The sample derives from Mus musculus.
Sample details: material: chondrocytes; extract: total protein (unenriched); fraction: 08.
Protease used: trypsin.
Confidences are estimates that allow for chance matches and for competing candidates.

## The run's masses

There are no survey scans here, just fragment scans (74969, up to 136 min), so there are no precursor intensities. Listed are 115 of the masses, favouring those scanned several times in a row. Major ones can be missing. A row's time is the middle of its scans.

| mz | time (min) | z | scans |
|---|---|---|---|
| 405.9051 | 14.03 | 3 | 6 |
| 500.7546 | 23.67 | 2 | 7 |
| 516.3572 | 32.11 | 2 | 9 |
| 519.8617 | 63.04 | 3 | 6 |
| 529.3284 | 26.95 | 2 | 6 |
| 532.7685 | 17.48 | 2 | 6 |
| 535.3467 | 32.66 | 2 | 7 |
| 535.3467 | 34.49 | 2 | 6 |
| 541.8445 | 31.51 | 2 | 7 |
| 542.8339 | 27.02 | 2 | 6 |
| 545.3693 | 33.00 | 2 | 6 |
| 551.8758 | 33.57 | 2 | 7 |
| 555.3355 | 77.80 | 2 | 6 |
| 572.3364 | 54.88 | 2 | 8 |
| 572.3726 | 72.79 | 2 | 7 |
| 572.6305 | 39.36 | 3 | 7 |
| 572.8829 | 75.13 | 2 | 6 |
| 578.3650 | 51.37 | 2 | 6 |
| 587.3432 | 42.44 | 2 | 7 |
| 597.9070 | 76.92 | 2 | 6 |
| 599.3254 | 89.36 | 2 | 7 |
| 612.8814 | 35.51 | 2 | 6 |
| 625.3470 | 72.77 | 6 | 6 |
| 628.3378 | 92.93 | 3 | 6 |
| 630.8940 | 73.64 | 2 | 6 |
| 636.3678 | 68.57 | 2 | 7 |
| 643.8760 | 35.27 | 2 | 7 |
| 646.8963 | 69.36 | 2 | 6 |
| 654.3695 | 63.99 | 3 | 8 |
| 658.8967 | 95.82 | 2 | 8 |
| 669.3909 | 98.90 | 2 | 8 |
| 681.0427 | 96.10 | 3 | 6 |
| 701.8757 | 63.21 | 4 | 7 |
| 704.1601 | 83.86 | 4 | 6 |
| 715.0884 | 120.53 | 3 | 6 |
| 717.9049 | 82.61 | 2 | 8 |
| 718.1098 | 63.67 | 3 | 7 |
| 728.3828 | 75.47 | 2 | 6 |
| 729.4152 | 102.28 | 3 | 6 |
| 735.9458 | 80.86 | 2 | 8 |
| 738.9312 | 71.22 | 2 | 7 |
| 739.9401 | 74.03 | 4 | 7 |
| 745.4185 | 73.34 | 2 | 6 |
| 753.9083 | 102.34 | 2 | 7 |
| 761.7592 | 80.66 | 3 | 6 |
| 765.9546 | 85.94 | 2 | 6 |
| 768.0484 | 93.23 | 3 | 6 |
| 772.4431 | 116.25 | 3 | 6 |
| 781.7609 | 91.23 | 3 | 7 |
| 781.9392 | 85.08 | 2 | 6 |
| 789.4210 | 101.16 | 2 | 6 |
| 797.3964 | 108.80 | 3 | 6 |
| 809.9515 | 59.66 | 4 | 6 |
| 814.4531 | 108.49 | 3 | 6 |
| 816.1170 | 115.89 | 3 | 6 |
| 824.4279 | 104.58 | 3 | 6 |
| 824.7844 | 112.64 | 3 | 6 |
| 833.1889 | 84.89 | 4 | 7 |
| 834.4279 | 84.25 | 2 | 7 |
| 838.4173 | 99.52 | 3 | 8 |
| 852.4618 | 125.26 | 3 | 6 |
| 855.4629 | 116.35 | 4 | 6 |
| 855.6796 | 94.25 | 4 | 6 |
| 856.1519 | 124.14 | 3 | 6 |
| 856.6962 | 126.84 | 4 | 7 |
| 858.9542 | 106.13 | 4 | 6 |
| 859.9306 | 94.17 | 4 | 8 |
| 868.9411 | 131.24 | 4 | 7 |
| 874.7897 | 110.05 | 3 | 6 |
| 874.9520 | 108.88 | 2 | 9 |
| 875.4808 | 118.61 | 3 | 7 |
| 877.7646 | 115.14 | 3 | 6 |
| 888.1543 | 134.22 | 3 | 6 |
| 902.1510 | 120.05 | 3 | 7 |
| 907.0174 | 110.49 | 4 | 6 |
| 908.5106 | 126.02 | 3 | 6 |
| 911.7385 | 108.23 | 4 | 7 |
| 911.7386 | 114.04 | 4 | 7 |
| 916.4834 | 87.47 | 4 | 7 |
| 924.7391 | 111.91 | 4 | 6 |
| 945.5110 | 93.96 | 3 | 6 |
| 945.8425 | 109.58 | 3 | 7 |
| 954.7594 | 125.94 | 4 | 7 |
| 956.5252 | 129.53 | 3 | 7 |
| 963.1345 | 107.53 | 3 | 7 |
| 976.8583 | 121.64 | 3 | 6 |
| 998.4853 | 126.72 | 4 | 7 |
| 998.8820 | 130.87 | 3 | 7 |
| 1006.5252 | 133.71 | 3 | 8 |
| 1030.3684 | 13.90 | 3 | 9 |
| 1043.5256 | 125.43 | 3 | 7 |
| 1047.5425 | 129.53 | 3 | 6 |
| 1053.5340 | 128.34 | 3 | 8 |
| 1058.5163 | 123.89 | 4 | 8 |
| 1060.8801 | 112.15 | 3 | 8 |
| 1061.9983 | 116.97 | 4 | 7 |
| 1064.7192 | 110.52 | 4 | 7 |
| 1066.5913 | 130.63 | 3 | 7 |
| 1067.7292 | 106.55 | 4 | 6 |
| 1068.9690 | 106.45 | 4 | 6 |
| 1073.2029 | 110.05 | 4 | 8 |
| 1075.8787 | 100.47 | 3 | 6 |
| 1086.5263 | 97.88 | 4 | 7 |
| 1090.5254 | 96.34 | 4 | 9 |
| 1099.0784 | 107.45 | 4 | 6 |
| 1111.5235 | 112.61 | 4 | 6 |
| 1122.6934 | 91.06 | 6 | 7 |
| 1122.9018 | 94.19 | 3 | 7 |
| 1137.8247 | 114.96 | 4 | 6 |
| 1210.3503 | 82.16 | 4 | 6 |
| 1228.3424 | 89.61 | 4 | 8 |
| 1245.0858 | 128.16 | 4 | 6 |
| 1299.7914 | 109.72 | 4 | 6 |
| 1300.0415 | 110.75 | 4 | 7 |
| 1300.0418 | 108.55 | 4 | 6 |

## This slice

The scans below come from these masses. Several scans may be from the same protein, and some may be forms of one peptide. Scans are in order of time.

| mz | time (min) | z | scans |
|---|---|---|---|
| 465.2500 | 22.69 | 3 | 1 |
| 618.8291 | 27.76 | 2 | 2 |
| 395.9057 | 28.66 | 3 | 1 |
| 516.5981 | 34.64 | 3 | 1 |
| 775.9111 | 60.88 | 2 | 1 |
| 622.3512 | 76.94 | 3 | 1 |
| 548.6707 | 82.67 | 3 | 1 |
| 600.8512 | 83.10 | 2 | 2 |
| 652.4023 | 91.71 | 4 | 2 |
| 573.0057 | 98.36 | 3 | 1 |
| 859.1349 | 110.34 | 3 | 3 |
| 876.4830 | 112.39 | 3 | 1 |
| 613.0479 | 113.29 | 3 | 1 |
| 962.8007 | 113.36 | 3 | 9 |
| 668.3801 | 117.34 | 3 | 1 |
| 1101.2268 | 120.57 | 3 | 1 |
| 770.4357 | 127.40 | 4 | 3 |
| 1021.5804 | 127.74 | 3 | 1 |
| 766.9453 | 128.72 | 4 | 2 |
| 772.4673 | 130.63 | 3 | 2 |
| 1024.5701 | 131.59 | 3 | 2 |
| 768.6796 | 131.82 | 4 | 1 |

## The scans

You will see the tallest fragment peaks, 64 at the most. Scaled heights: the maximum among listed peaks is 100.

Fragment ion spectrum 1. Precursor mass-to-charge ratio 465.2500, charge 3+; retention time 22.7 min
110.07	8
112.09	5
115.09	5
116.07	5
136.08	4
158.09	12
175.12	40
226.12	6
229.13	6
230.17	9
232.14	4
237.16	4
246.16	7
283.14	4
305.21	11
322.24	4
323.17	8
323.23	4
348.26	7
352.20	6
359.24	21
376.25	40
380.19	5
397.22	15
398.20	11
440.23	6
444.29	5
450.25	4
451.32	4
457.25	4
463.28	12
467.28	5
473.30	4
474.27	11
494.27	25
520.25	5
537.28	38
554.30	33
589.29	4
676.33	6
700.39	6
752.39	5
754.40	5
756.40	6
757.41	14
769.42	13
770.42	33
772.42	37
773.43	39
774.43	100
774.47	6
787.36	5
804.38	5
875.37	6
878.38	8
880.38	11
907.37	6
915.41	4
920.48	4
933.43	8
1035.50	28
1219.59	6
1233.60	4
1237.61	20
Fragment ions: y1 +R (175.12), y2 +A (246.16), y3 +I (359.24), y4 +D (474.27), y5 +N[+0.9840] (589.29), y6 +S (676.33), y7 +Q (804.38), y8 +E (933.43), b5 (920.48), b6 +D (1035.50), y1-NH3 (158.09), y2-NH3 (229.13), y7-NH3 (787.36), y8-H2O (915.41), immonium R-NH3 (112.09), tag ion (305.21)
Best hit: [+304.2071]-REQSN[+0.9840]DIAR (99%)

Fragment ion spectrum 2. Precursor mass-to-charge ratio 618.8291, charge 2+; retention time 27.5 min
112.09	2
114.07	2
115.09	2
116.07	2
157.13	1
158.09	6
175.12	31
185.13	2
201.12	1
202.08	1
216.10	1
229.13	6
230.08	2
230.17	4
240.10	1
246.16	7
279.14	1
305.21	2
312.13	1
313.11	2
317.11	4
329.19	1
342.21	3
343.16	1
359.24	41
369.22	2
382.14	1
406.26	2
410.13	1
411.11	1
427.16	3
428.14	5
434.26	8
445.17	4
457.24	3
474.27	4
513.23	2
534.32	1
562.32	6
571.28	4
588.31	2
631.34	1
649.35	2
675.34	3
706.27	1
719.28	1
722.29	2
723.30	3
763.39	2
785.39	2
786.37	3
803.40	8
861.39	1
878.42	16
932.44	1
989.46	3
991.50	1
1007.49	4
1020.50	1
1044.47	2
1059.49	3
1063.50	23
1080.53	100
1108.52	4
Relative to scan 1, the neutral mass is about 157.08 Da lighter. Shared peaks include that scan's y1, y2, y3 and y4. Moved by the same mass: that scan's b5 to 763.39 (b4 here), b6 to 878.42 (b5 here).
Fragment ions: y1 +R (175.12), y2 +A (246.16), y3 +I (359.24), y4 +D (474.27), y5 +N (588.31), y6 +S (675.34), y7 +Q (803.40), b1 +[+304.2071]-E (434.26), b2 +Q (562.32), b3 +S (649.35), b4 +N (763.39), b5 +D (878.42), b6 +I (991.50), y1-NH3 (158.09), y2-NH3 (229.13), y3-NH3 (342.21), y4-NH3 (457.24), y5-NH3 (571.28), y7-H2O (785.39), y7-NH3 (786.37), b3-H2O (631.34), b5-NH3 (861.39), a1 (406.26), a2 (534.32), internal IA-CO (157.13), internal IA (185.13), internal SN (202.08), internal QS (216.10), internal ND (230.08), internal SND (317.11), internal NDI (343.16), internal QSND (445.17), immonium R-NH3 (112.09), tag ion (305.21)
Best hit: [+304.2071]-EQSNDIAR (99%)

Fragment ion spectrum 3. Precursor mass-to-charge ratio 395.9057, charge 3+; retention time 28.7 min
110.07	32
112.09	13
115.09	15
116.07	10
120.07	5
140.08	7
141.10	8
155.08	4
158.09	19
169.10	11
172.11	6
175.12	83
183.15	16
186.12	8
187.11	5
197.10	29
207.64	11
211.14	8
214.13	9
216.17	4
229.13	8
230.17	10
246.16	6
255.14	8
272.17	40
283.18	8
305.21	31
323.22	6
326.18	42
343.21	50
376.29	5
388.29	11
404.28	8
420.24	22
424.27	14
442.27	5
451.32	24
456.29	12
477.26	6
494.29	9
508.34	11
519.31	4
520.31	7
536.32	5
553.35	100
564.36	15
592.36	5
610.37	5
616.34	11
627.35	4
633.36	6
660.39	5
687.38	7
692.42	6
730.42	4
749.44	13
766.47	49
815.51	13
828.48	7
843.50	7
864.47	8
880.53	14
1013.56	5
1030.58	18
Fragment ions: y1 +R (175.12), y2 +A (246.16), y3 +P (343.21), y3^2 (172.11), y4 +L (456.29), y5 +P (553.35), y7 +GR (766.47), b1 +[+304.2071]-D (420.24), b2 +G (477.26), b3 +R (633.36), b4 +P (730.42), b5 +L (843.50), y1-NH3 (158.09), y2-NH3 (229.13), y3-NH3 (326.18), y5-NH3 (536.32), y6-NH3 (692.42), y7-NH3 (749.44), b3-NH3 (616.34), a5 (815.51), internal PA-CO (141.10), internal PA (169.10), internal PL-CO (183.15), internal PL (211.14), internal GR (214.13), internal GRPL (424.27), immonium R-NH3 (112.09), tag ion (305.21)
Best hit: [+304.2071]-DGRPLPAR (99%)

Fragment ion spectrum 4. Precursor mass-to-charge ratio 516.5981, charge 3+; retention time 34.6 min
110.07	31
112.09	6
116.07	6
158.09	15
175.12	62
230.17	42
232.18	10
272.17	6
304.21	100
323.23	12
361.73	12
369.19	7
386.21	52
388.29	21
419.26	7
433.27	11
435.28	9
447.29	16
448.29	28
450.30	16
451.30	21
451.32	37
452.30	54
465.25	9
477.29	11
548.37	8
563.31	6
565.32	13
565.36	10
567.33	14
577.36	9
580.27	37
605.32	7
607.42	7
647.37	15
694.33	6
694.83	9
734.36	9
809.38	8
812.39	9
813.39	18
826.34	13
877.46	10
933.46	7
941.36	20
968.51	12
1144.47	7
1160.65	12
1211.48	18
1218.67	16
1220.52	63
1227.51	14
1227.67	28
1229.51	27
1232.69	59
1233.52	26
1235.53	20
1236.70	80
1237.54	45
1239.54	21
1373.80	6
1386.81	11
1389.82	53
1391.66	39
Fragment ions: y1 +R (175.12), y2 +K[+304.2071] (607.42), y2^2 (304.21), y3^2 +D (361.73), y5 +MD (968.51), b1 +[+304.2071]-C[+57.0215] (465.25), b2 +D (580.27), b4 +MD (826.34), b5 +D (941.36), y1-NH3 (158.09), immonium R-NH3 (112.09)
Best hit: [+304.2071]-C[+57.0215]DMDDK[+304.2071]R (99%)

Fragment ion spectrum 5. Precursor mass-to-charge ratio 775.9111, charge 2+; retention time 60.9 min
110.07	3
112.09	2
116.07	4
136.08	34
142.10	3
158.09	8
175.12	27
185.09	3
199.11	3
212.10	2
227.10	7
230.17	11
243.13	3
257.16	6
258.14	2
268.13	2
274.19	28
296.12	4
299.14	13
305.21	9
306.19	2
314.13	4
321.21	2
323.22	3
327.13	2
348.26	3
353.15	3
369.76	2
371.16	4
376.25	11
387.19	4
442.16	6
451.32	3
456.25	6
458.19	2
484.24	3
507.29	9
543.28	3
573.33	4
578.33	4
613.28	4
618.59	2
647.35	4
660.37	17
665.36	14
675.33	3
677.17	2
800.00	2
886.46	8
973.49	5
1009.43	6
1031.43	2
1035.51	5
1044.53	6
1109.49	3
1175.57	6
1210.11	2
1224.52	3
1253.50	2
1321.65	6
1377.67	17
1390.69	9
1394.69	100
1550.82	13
Fragment ions: y1 +R (175.12), y2 +V (274.19), y5 +GLE (573.33), y6 +S (660.37), y8 +PE (886.46), y9 +S (973.49), y10 +A (1044.53), y11 +M (1175.57), b1 +[+304.2071]-A (376.25), b2 +M (507.29), b3 +A (578.33), b4 +S (665.36), b8 (1035.51), y1-NH3 (158.09), y2-NH3 (257.16), b4-H2O (647.35), a1 (348.26), prec (1550.82), internal SGL (258.14), internal SPE-H2O (296.12), internal SPE (314.13), internal PESG (371.16), internal ESGL (387.19), internal PESGL (484.24), internal PESGLE (613.28), immonium R-NH3 (112.09), tag ion (305.21)
Best hit: [+304.2071]-AMASPESGLEVR (99%)

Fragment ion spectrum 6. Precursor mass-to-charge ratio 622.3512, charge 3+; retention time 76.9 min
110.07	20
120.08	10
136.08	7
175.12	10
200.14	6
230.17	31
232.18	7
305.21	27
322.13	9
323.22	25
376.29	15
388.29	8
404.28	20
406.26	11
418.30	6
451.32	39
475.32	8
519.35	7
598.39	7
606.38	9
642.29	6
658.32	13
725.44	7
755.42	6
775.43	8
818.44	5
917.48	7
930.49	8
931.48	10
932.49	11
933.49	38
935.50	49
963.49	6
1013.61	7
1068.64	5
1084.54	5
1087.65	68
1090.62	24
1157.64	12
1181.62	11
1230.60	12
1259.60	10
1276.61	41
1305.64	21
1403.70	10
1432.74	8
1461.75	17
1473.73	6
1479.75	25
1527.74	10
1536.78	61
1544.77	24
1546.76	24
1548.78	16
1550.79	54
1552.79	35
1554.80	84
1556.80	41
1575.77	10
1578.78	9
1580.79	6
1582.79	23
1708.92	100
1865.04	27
Fragment ions: y1 +K[+304.2071] (451.32), y2 +F (598.39), y7 (1068.64), y11 (1461.75), b1 +[+304.2071]-V (404.28), b2 +A (475.32), a1 (376.29), prec (1865.04), immonium F (120.08), tag ion (305.21)
Best hit: [+304.2071]-VAGQDGSVVQFK[+304.2071], carrying a sodium ion in place of a proton (+21.982 Da) at an undetermined site (35%); else something else (65%)

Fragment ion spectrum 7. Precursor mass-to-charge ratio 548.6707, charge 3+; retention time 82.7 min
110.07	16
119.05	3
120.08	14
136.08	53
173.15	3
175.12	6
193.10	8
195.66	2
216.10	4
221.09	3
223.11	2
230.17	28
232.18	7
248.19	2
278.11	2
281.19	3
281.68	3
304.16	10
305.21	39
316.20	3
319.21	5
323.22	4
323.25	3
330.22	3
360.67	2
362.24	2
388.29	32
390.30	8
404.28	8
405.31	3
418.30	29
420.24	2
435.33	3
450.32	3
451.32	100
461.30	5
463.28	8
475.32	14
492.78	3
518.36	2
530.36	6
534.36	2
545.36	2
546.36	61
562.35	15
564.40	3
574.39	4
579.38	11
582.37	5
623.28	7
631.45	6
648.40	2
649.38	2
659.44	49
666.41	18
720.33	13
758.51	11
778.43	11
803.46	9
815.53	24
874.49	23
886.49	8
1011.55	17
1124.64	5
Fragment ions: y1 +K[+304.2071] (451.32), y2 +Q (579.38), y3 +S (666.41), y5 +GY (886.49), b1 +[+304.2071]-I (418.30), b2 +Q (546.36), b3 +L (659.44), b4 +V (758.51), b5 +G (815.53), y2-NH3 (562.35), y2-NH3^2 (281.68), y3-H2O (648.40), y3-NH3 (649.38), a1 (390.30), a2 (518.36), a3 (631.45), internal GY-CO (193.10), internal SQ (216.10), internal GY (221.09), immonium Y (136.08), tag ion (305.21)
Best hit: [+304.2071]-IQLVGYSQK[+304.2071] (99%)

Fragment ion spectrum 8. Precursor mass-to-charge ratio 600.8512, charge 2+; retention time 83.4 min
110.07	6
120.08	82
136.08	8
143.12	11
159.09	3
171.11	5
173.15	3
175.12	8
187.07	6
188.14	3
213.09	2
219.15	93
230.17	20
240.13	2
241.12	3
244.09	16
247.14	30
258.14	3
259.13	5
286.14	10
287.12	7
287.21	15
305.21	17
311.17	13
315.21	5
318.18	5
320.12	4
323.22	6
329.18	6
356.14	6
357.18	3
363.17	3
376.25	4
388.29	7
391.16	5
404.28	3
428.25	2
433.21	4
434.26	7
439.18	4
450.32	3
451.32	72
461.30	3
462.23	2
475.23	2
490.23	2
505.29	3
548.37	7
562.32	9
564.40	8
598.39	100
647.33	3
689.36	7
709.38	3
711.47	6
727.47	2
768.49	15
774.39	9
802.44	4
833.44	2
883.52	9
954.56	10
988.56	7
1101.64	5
Fragment ions: y1 +K[+304.2071] (451.32), y2 +F (598.39), y3 +I (711.47), y4 +G (768.49), y5 +D (883.52), y6 +A (954.56), b2 +FV (247.14), b3 +A (318.18), b4 +D (433.21), b5 +G (490.23), a2 (219.15), a5 (462.23), internal VA-CO (143.12), internal VA (171.11), internal AD (187.07), internal ADG (244.09), internal VAD (286.14), internal ADGI (357.18), immonium F (120.08), tag ion (305.21)
Best hit: FVADGIFK[+304.2071] (99%)

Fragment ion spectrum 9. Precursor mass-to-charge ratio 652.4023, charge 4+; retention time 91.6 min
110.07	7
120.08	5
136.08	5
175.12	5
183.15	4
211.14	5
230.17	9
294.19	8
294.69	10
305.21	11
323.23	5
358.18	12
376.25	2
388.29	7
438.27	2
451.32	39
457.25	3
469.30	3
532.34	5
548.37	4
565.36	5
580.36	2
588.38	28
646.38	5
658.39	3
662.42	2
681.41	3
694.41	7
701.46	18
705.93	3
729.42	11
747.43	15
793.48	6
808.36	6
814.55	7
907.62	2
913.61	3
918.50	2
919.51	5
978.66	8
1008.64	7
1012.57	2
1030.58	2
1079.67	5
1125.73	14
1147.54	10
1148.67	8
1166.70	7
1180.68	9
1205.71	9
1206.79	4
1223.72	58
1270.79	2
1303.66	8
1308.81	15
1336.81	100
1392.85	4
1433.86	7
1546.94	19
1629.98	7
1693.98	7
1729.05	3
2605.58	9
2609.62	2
Fragment ions: y1 +K[+304.2071] (451.32), y2 +H (588.38), y2^2 (294.69), y3 +I (701.46), y4 +I (814.55), y5 +V (913.61), y8 +PLM[+15.9949] (1270.79), b3^2 +[+304.2071]-K[+304.2071]EA (469.30), b4 +A (1008.64), b5 +A (1079.67), b6 +S (1166.70), b7 +G (1223.72), b8 +L (1336.81), b9 +P (1433.86), b10 +L (1546.94), b11 +M[+15.9949] (1693.98), y8-CH4SO (1206.79), b7-H2O (1205.71), b11-CH4SO (1629.98), b12-CH4SO (1729.05), a8 (1308.81), internal LP-CO (183.15), internal LP (211.14), internal PLM[+15.9949] (358.18), internal PLM[+15.9949]V (457.25), immonium H (110.07), tag ion (305.21)
Best hit: [+304.2071]-K[+304.2071]EAAASGLPLM[+15.9949]VIIHK[+304.2071] (99%)
Apparently also in the isolation window: [+304.2071]-AGVNTVTTLVENK[+304.2071]/3 at m/z 652.05, with b3 (532.34), y2 (565.36), b4 (646.38), y3 (694.41), b5 (747.43), y4 (793.48)

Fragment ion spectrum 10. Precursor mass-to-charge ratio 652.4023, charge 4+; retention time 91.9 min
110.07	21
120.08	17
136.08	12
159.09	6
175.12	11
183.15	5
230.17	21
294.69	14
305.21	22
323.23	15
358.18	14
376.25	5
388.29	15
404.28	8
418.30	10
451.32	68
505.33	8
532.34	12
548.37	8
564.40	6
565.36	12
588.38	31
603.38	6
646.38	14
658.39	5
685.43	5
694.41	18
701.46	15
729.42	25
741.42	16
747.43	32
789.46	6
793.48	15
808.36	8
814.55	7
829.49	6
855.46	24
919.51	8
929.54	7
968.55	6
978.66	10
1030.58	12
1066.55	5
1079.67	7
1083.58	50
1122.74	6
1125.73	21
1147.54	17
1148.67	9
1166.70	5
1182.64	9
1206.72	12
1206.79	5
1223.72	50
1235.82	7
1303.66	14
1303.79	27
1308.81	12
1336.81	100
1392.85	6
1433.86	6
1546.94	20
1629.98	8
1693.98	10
Same precursor as scan 9 and at about the same time. Shared peaks include that scan's b9, b10, b11, y1, y2, y2^2, y3 and y4.
Fragment ions: y1 +K[+304.2071] (451.32), y2 +H (588.38), y2^2 (294.69), y3 +I (701.46), y4 +I (814.55), b5 (1079.67), b6 +S (1166.70), b7 +G (1223.72), b8 +L (1336.81), b9 +P (1433.86), b10 +L (1546.94), b11 +M[+15.9949] (1693.98), y8-CH4SO (1206.79), b11-CH4SO (1629.98), a8 (1308.81), internal PLM[+15.9949] (358.18), immonium H (110.07), tag ion (305.21)
Best hit: [+304.2071]-K[+304.2071]EAAASGLPLM[+15.9949]VIIHK[+304.2071] (99%)
Apparently also in the isolation window: [+304.2071]-AGVNTVTTLVENK[+304.2071]/3 at m/z 652.05, with b3 (532.34), y2 (565.36), b4 (646.38), y3 (694.41), b5 (747.43), y4 (793.48)

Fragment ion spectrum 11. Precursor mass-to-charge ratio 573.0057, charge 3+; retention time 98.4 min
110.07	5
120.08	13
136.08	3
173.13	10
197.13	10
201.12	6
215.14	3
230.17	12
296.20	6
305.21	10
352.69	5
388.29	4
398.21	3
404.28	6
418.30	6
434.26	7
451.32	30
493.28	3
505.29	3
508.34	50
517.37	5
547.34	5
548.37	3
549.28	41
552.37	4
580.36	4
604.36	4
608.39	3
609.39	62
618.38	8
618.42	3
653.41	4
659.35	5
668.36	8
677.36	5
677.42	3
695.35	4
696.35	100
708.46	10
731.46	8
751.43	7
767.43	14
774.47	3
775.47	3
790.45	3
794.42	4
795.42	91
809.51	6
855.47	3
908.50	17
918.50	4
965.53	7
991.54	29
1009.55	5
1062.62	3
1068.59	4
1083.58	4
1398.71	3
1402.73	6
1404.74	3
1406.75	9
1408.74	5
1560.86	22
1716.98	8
Fragment ions: y1 +K[+304.2071] (451.32), y2 +G (508.34), y3 +T (609.39), y4 +V (708.46), y5 +T (809.51), b1 +[+304.2071]-E (434.26), b2 +D (549.28), b3 +F (696.35), b4 +V (795.42), b5 +L (908.50), b6 +T (1009.55), y3-H2O^2 (296.20), b6-H2O (991.54), a3 (668.36), a4 (767.43), internal TV-CO (173.13), internal LT-H2O (197.13), internal TV (201.12), internal LT (215.14), immonium F (120.08), tag ion (305.21)
Best hit: [+304.2071]-EDFVLTVTGK[+304.2071] (99%)

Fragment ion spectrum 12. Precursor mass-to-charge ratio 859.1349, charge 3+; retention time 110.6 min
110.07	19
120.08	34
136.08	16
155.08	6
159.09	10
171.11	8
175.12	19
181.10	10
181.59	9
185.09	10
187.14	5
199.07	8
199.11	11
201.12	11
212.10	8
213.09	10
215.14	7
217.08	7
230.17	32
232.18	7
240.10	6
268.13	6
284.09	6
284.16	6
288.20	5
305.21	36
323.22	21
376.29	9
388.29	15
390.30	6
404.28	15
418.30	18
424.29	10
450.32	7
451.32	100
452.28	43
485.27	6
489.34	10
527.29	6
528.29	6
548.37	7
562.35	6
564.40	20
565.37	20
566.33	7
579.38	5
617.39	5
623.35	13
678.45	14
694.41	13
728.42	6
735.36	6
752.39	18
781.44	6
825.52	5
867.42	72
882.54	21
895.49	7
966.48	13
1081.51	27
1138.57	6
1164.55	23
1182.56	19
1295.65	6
Fragment ions: y1 +K[+304.2071] (451.32), y2 +I (564.40), y3 +N (678.45), y4 +F (825.52), y5 +G (882.54), b1 +[+304.2071]-F (452.28), b2 +N (566.33), b3 +G (623.35), b4 +E (752.39), b5 +D (867.42), b6 +V (966.48), b7 +D (1081.51), b8 +T (1182.56), b9 +I (1295.65), b4-NH3 (735.36), b8-H2O (1164.55), a1 (424.29), internal LG (171.11), internal PT-H2O (181.10), internal SP (185.09), internal TI-CO (187.14), internal DT-H2O (199.07), internal PT (199.11), internal IS (201.12), internal TI (215.14), internal DT (217.08), immonium F (120.08), tag ion (305.21)
Best hit: [+304.2071]-FNGEDVDTISPTLGFNIK[+304.2071] (99%)

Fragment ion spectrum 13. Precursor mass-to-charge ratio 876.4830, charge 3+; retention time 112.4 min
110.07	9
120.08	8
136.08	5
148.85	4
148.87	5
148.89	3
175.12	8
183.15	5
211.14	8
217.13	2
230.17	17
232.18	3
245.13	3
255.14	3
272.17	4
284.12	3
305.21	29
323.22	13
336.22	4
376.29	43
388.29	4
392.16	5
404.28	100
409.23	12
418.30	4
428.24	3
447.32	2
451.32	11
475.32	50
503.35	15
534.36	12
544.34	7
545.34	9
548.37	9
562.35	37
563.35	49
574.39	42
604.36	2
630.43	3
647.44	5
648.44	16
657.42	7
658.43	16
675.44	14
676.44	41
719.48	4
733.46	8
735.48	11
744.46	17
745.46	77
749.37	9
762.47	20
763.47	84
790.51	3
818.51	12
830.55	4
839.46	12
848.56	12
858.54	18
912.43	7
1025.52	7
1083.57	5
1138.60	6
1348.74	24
Fragment ions: y1 +R (175.12), y2 +P (272.17), y3 +H (409.23), y6 +PQD (749.37), y7 +Y (912.43), y8 +L (1025.52), y9 +L (1138.60), y11 +PL (1348.74), b1 +[+304.2071]-V (404.28), b2 +V (503.35), b3 +A (574.39), b5 +PF (818.51), y2-NH3 (255.14), a1 (376.29), a5 (790.51), internal PFM[+15.9949] (392.16), immonium H (110.07), immonium F (120.08), immonium Y (136.08), tag ion (305.21)
Best hit: [+304.2071]-VVAPFM[+15.9949]SNIPLLLYPQDHPR (99%)

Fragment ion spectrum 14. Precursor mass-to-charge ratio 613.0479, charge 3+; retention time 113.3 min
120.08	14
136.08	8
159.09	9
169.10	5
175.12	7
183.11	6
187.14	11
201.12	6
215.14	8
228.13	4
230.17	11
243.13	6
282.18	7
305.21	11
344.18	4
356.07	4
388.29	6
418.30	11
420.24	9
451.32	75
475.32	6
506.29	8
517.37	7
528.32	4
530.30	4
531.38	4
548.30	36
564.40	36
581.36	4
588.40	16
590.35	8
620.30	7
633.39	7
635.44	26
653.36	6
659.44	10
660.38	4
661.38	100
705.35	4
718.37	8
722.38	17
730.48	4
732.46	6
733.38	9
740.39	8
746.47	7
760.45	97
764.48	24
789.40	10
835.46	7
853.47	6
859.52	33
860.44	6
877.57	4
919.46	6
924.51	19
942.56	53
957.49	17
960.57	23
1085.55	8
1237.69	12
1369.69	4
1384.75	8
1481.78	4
Fragment ions: y1 +K[+304.2071] (451.32), y2 +L (564.40), y3 +A (635.44), y4 +E (764.48), y5 +I (877.57), b1 +[+304.2071]-D (420.24), b2 +Q (548.30), b3 +L (661.38), b4 +V (760.45), b5 +V (859.52), b6 +T (960.57), y4-H2O (746.47), b6-H2O (942.56), a3 (633.39), a4 (732.46), internal VT-H2O (183.11), internal TI-CO (187.14), internal VT (201.12), internal TI (215.14), internal IE (243.13), internal TIE (344.18), tag ion (305.21)
Best hit: [+304.2071]-DQLVVTIEALK[+304.2071] (99%)

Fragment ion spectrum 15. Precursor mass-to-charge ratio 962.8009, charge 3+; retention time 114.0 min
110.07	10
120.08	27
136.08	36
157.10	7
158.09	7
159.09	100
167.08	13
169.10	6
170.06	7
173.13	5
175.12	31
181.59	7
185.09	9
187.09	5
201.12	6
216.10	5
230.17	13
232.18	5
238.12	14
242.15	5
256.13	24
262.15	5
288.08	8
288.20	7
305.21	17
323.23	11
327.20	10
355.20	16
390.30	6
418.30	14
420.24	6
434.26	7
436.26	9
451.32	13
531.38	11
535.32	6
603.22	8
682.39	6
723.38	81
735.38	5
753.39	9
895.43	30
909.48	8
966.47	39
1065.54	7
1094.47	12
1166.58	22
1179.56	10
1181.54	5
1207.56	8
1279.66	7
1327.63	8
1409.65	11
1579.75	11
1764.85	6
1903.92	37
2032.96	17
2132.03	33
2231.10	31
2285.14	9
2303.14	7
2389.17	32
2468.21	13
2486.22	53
Fragment ions: no assignments
Best hit: no reliable match

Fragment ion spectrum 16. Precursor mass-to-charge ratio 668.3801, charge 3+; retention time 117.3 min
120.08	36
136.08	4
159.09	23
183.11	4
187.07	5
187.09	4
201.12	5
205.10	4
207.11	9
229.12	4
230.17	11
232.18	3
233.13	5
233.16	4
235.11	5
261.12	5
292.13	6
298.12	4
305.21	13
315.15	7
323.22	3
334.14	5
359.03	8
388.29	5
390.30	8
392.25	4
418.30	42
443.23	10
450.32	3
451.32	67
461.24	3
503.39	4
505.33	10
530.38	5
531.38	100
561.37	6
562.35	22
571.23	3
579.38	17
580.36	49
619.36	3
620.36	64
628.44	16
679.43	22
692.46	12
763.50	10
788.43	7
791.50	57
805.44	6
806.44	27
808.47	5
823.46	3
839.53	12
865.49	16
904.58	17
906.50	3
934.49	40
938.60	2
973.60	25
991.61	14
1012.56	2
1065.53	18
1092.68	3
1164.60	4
Fragment ions: y1 +K[+304.2071] (451.32), y2 +Q (579.38), y3 +L (692.46), y4 +F (839.53), y5 +V (938.60), b1 +[+304.2071]-S (392.25), b2 +L (505.33), b3 +D (620.36), b4 +W (806.44), b5 +Q (934.49), b6 +M (1065.53), b7 +V (1164.60), y2-H2O (561.37), y2-NH3 (562.35), b4-H2O (788.43), a5 (906.50), immonium F (120.08), immonium W (159.09), tag ion (305.21)
Best hit: [+304.2071]-SLDWQMVFLQK[+304.2071] (99%)
Apparently also in the isolation window: [+304.2071]-IIPYLSFGEVEK[+304.2071]/3 at m/z 668.40, with b2 (531.38), y2 (580.36), b3 (628.44), y3 (679.43), b4 (791.50), y4 (808.47), y5 (865.49), b5 (904.58), b6 (991.61), y6 (1012.56)

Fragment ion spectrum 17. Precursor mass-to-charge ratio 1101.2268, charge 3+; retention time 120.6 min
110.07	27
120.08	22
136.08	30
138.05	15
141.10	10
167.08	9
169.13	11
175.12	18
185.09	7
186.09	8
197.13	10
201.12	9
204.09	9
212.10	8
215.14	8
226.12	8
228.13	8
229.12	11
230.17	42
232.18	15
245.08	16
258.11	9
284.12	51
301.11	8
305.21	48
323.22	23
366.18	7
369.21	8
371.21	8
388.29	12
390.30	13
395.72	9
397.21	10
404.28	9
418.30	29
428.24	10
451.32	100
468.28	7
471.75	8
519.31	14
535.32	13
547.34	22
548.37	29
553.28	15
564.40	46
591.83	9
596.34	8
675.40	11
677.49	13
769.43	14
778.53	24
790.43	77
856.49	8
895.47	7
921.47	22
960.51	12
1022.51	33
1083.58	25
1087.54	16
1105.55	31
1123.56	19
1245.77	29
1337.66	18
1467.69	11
Fragment ions: y1 +K[+304.2071] (451.32), y2 +L (564.40), y3 +L (677.49), y4 +T (778.53), y9 (1245.77), b1 +[+304.2071]-L (418.30), b2 +E (547.34), b3 +Q (675.40), b4 +D (790.43), b5 +M (921.47), b6 +T (1022.51), b7 +T (1123.56), b9 +VD (1337.66), b7-H2O (1105.55), a1 (390.30), internal TL-H2O (197.13), internal TV (201.12), internal TL (215.14), internal DI (229.12), internal DE (245.08), internal EQ (258.11), internal PAD (284.12), internal PADI (397.21), tag ion (305.21)
Best hit: [+304.2071]-LEQDMTTVDEADEGSMPADIATLLK[+304.2071] (99%)

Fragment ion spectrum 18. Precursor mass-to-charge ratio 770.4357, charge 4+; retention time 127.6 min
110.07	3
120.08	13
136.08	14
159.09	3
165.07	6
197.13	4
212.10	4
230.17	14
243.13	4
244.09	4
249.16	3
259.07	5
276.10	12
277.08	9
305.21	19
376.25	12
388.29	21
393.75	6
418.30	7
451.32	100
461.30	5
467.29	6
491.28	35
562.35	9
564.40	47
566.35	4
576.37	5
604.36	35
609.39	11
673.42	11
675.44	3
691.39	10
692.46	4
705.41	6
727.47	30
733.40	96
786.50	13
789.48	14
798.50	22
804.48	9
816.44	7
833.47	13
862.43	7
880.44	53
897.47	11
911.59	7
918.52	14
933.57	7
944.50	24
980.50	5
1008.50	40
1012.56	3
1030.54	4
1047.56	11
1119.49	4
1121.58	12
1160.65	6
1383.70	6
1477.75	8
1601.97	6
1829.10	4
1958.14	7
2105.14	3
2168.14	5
Fragment ions: y1 +K[+304.2071] (451.32), y2 +L (564.40), y3 +Y (727.47), y4 +A (798.50), y5 +L (911.59), y8 +K[+304.2071]EE (1601.97), y10 +NL (1829.10), y11 +E (1958.14), b1 +[+304.2071]-A (376.25), b2 +D (491.28), b3 +L (604.36), b4 +E (733.40), b5 +M[+15.9949] (880.44), b6 +Q (1008.50), b7 +I (1121.58), b10 +ENL (1477.75), b13 +K[+304.2071]EE (2168.14), b5-CH4SO (816.44), b5-H2O (862.43), b6-CH4SO (944.50), a3 (576.37), a4 (705.41), a6 (980.50), internal LE (243.13), internal EN (244.09), internal EM[+15.9949]-H2O (259.07), internal M[+15.9949]Q (276.10), internal EM[+15.9949] (277.08), internal K[+304.2071]E (562.35), internal LK[+304.2071]E (675.44), internal K[+304.2071]EE (691.39), internal ENLK[+304.2071] (789.48), internal LK[+304.2071]EE (804.48), immonium Y (136.08), tag ion (305.21)
Best hit: [+304.2071]-ADLEM[+15.9949]QIENLK[+304.2071]EELAYLK[+304.2071] (99%)
Apparently also in the isolation window: [+304.2071]-APSIIFIDELDAIGTK[+304.2071]/3 at m/z 771.12, with y3 (609.39), b4 (673.42), b5 (786.50), b6 (933.57)

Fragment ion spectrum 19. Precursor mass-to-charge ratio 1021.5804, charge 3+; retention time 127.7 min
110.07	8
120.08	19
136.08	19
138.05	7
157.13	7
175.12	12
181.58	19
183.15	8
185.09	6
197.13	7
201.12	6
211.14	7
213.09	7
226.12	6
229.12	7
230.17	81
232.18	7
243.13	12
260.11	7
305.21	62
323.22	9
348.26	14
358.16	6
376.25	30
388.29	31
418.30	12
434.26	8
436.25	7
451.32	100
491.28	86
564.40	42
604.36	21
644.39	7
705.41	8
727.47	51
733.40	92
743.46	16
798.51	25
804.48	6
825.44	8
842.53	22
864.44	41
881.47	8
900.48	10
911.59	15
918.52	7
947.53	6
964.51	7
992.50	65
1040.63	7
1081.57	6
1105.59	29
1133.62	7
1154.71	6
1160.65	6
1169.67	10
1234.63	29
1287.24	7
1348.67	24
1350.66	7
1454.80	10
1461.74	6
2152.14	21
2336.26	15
Relative to scan 18, the neutral mass is about 15.99 Da lighter. The peaks in common include scan 18's b2, b3, b4, y1, y2, y3, y4 and y5. Shifted by that mass: that scan's b5 to 864.44, b6 to 992.50, b7 to 1105.59, b13 to 2152.14.
Fragment ions: y1 +K[+304.2071] (451.32), y2 +L (564.40), y3 +Y (727.47), y4 +A (798.51), y5 +L (911.59), y6 +E (1040.63), y7 +E (1169.67), b1 +[+304.2071]-A (376.25), b2 +D (491.28), b3 +L (604.36), b4 +E (733.40), b5 +M (864.44), b6 +Q (992.50), b7 +I (1105.59), b8 +E (1234.63), b9 +N (1348.67), b11^2 +LK[+304.2071] (947.53), b13 +EE (2152.14), b15 +LA (2336.26), a1 (348.26), a4 (705.41), a6 (964.51), internal DL-CO (201.12), internal DL (229.12), internal LE (243.13), internal MQ (260.11), internal DLE (358.16), internal LK[+304.2071]EE (804.48), immonium Y (136.08), tag ion (305.21)
Best hit: [+304.2071]-ADLEMQIENLK[+304.2071]EELAYLK[+304.2071] (99%)

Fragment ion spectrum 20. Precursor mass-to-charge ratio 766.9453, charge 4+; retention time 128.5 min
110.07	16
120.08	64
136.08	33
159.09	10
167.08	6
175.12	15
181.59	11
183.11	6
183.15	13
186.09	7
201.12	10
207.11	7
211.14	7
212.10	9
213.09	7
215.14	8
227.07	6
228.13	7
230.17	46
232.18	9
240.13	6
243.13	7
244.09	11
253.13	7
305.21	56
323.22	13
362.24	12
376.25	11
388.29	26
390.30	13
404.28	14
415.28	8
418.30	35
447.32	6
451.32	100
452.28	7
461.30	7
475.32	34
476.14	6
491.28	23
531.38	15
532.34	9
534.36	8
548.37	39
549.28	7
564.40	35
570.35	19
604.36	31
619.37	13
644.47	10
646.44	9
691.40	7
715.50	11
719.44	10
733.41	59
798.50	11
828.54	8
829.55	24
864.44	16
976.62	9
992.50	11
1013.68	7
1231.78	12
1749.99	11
Fragment ions: y1 +K[+304.2071] (451.32), y2 +L (564.40), y4 +AY (798.50), b1 +[+304.2071]-A (376.25), b2 +D (491.28), b3 +L (604.36), b4 +E (733.41), b5 +M (864.44), b6 +Q (992.50), internal K[+304.2071]EE (691.40), immonium Y (136.08), tag ion (305.21)
Best hit: [+304.2071]-ADLEMQIENLK[+304.2071]EELAYLK[+304.2071] via the M+2 peak (85%); else something else (15%)

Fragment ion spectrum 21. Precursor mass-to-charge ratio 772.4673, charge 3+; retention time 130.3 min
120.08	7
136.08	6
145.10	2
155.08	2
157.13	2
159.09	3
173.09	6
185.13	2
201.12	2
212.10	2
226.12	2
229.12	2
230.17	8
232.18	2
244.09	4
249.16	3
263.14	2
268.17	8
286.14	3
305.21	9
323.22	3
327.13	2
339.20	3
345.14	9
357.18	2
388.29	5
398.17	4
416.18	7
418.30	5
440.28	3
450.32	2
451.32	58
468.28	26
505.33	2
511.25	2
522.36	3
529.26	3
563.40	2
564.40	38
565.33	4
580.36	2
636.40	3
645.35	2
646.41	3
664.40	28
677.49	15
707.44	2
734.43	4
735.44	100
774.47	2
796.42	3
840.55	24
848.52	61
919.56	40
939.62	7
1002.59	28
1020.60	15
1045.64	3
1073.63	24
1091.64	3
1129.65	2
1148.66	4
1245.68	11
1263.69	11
Fragment ions: y1 +K[+304.2071] (451.32), y2 +L (564.40), y3 +L (677.49), y4 +Y (840.55), y5 +V (939.62), y11^2 (734.43), b1 +[+304.2071]-Y (468.28), b2 +P (565.33), b3 +V (664.40), b4 +A (735.44), b5 +I (848.52), b6 +A (919.56), b7 +T (1020.60), b8 +A (1091.64), b9 +G (1148.66), b10 +D (1263.69), b7-H2O (1002.59), b8-H2O (1073.63), b10-H2O (1245.68), a1 (440.28), a3 (636.40), a4 (707.44), internal AT-CO (145.10), internal AT-H2O (155.08), internal AI-CO (157.13), internal AT (173.09), internal AI (185.13), internal DL-CO (201.12), internal DL (229.12), internal AGD (244.09), internal VY (263.14), internal PVA (268.17), internal GDL (286.14), internal TAGD (345.14), internal AGDL (357.18), immonium Y (136.08), tag ion (305.21)
Best hit: [+304.2071]-YPVAIATAGDLVYLLK[+304.2071] (99%)

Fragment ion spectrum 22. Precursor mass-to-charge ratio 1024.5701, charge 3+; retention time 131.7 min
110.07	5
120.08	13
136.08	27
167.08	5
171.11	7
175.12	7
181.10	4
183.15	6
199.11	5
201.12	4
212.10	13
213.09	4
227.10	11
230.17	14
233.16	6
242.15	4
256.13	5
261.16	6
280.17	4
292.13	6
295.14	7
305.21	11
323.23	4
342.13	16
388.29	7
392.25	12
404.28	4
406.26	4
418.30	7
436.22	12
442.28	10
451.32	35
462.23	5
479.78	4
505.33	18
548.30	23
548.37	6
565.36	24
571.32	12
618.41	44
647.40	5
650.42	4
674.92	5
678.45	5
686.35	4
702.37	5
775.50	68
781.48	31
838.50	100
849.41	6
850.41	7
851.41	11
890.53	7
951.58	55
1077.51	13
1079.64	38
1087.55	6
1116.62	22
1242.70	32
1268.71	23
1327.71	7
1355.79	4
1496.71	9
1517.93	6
Fragment ions: y1 +K[+304.2071] (451.32), y2 +N (565.36), y3 +L (678.45), y4 +P (775.50), y5 +D (890.53), y7 +PE (1116.62), y9 +PN (1327.71), b1 +[+304.2071]-S (392.25), b2 +I (505.33), b3 +I (618.41), b4 +Y (781.48), b5 +G (838.50), b6 +L (951.58), b7 +Q (1079.64), b8 +Y (1242.70), b9 +L (1355.79), internal GL (171.11), internal EP-CO (199.11), internal PN (212.10), internal DP (213.09), internal EP (227.10), internal LF-CO (233.16), internal LQ (242.15), internal LF (261.16), internal QY (292.13), internal PED (342.13), internal YGLQ (462.23), immonium F (120.08), immonium Y (136.08), tag ion (305.21)
Best hit: [+304.2071]-SIIYGLQYLFLEPNPEDPLNK[+304.2071] (99%)

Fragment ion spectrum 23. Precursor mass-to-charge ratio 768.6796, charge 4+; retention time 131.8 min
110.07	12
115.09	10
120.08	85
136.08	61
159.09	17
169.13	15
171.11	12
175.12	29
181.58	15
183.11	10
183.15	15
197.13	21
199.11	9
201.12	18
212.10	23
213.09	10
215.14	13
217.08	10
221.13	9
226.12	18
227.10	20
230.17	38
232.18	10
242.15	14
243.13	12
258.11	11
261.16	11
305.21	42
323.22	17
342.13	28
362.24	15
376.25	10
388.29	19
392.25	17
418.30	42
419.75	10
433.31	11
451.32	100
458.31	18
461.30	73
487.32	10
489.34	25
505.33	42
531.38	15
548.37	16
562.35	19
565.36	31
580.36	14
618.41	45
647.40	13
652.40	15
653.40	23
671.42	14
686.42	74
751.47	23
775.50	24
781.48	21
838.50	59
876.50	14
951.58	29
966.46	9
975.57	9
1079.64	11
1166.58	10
Same neutral mass as scan 22, at another charge and at about the same time. Shared peaks include scan 22's b3, b4, b5, b6, b7, y1, y2 and y4.
Fragment ions: y1 +K[+304.2071] (451.32), y2 +N (565.36), y4 +PL (775.50), b1 +[+304.2071]-S (392.25), b2 +I (505.33), b3 +I (618.41), b4 +Y (781.48), b5 +G (838.50), b6 +L (951.58), b7 +Q (1079.64), y1-H2O (433.31), b2-H2O (487.32), internal PED (342.13), immonium F (120.08), immonium Y (136.08), tag ion (305.21)
Best hit: [+304.2071]-SIIYGLQYLFLEPNPEDPLNK[+304.2071] (99%)

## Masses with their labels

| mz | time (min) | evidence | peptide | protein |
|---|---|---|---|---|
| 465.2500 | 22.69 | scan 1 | [+304.2071]-REQSN[+0.9840]DIAR | Cbx5 |
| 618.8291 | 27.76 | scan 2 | [+304.2071]-EQSNDIAR | Cbx5 |
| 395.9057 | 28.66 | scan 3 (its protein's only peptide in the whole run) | [+304.2071]-DGRPLPAR | Lmbrd1 (rests on one peptide) |
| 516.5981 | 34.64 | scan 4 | [+304.2071]-C[+57.0215]DMDDK[+304.2071]R | Rab10 |
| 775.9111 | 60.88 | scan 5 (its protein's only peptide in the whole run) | [+304.2071]-AMASPESGLEVR | Dvl3 (rests on one peptide) |
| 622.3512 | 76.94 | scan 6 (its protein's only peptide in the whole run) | [+304.2071]-VAGQDGSVVQFK[+304.2071] with a sodium ion in place of a proton (+21.982 Da) (unlocalised) (only a guess) | Sumo3 (or a close relative), if the peptide is right (rests on one peptide) |
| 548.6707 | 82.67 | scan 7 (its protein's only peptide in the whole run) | [+304.2071]-IQLVGYSQK[+304.2071] | Ints9 (rests on one peptide) |
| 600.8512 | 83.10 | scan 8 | FVADGIFK[+304.2071] | Rps3 |
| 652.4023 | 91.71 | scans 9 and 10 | [+304.2071]-K[+304.2071]EAAASGLPLM[+15.9949]VIIHK[+304.2071] | Txndc12 |
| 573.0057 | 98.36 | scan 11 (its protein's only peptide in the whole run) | [+304.2071]-EDFVLTVTGK[+304.2071] | Nfia (or a close relative) (rests on one peptide) |
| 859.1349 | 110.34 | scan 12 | [+304.2071]-FNGEDVDTISPTLGFNIK[+304.2071] | Arl2 |
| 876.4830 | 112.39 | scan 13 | [+304.2071]-VVAPFM[+15.9949]SNIPLLLYPQDHPR | Psap |
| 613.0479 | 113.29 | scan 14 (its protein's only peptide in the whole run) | [+304.2071]-DQLVVTIEALK[+304.2071] | Ppfia1 (rests on one peptide) |
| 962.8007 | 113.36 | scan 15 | no label | - |
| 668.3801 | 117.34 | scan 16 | [+304.2071]-SLDWQMVFLQK[+304.2071] | Grk2 |
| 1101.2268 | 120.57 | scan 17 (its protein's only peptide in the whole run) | [+304.2071]-LEQDMTTVDEADEGSMPADIATLLK[+304.2071] | Smarcad1 (rests on one peptide) |
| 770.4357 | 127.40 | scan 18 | [+304.2071]-ADLEM[+15.9949]QIENLK[+304.2071]EELAYLK[+304.2071] | Krt17 (or a close relative), a contaminant |
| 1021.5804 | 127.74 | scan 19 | [+304.2071]-ADLEMQIENLK[+304.2071]EELAYLK[+304.2071] | Krt17 (or a close relative), a contaminant |
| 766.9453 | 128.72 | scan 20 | [+304.2071]-ADLEMQIENLK[+304.2071]EELAYLK[+304.2071] via the M+2 peak | Krt17 (or a close relative), a contaminant |
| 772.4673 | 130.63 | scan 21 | [+304.2071]-YPVAIATAGDLVYLLK[+304.2071] | Fbxw8 |
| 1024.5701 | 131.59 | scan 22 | [+304.2071]-SIIYGLQYLFLEPNPEDPLNK[+304.2071] | Ube2m |
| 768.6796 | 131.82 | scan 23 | [+304.2071]-SIIYGLQYLFLEPNPEDPLNK[+304.2071] | Ube2m |

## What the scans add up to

- Scans 1 and 2: 2 peptides of Chromobox protein homolog 5 (Cbx5, Q61686). These scans cover residues 107-115 of its 191 residues.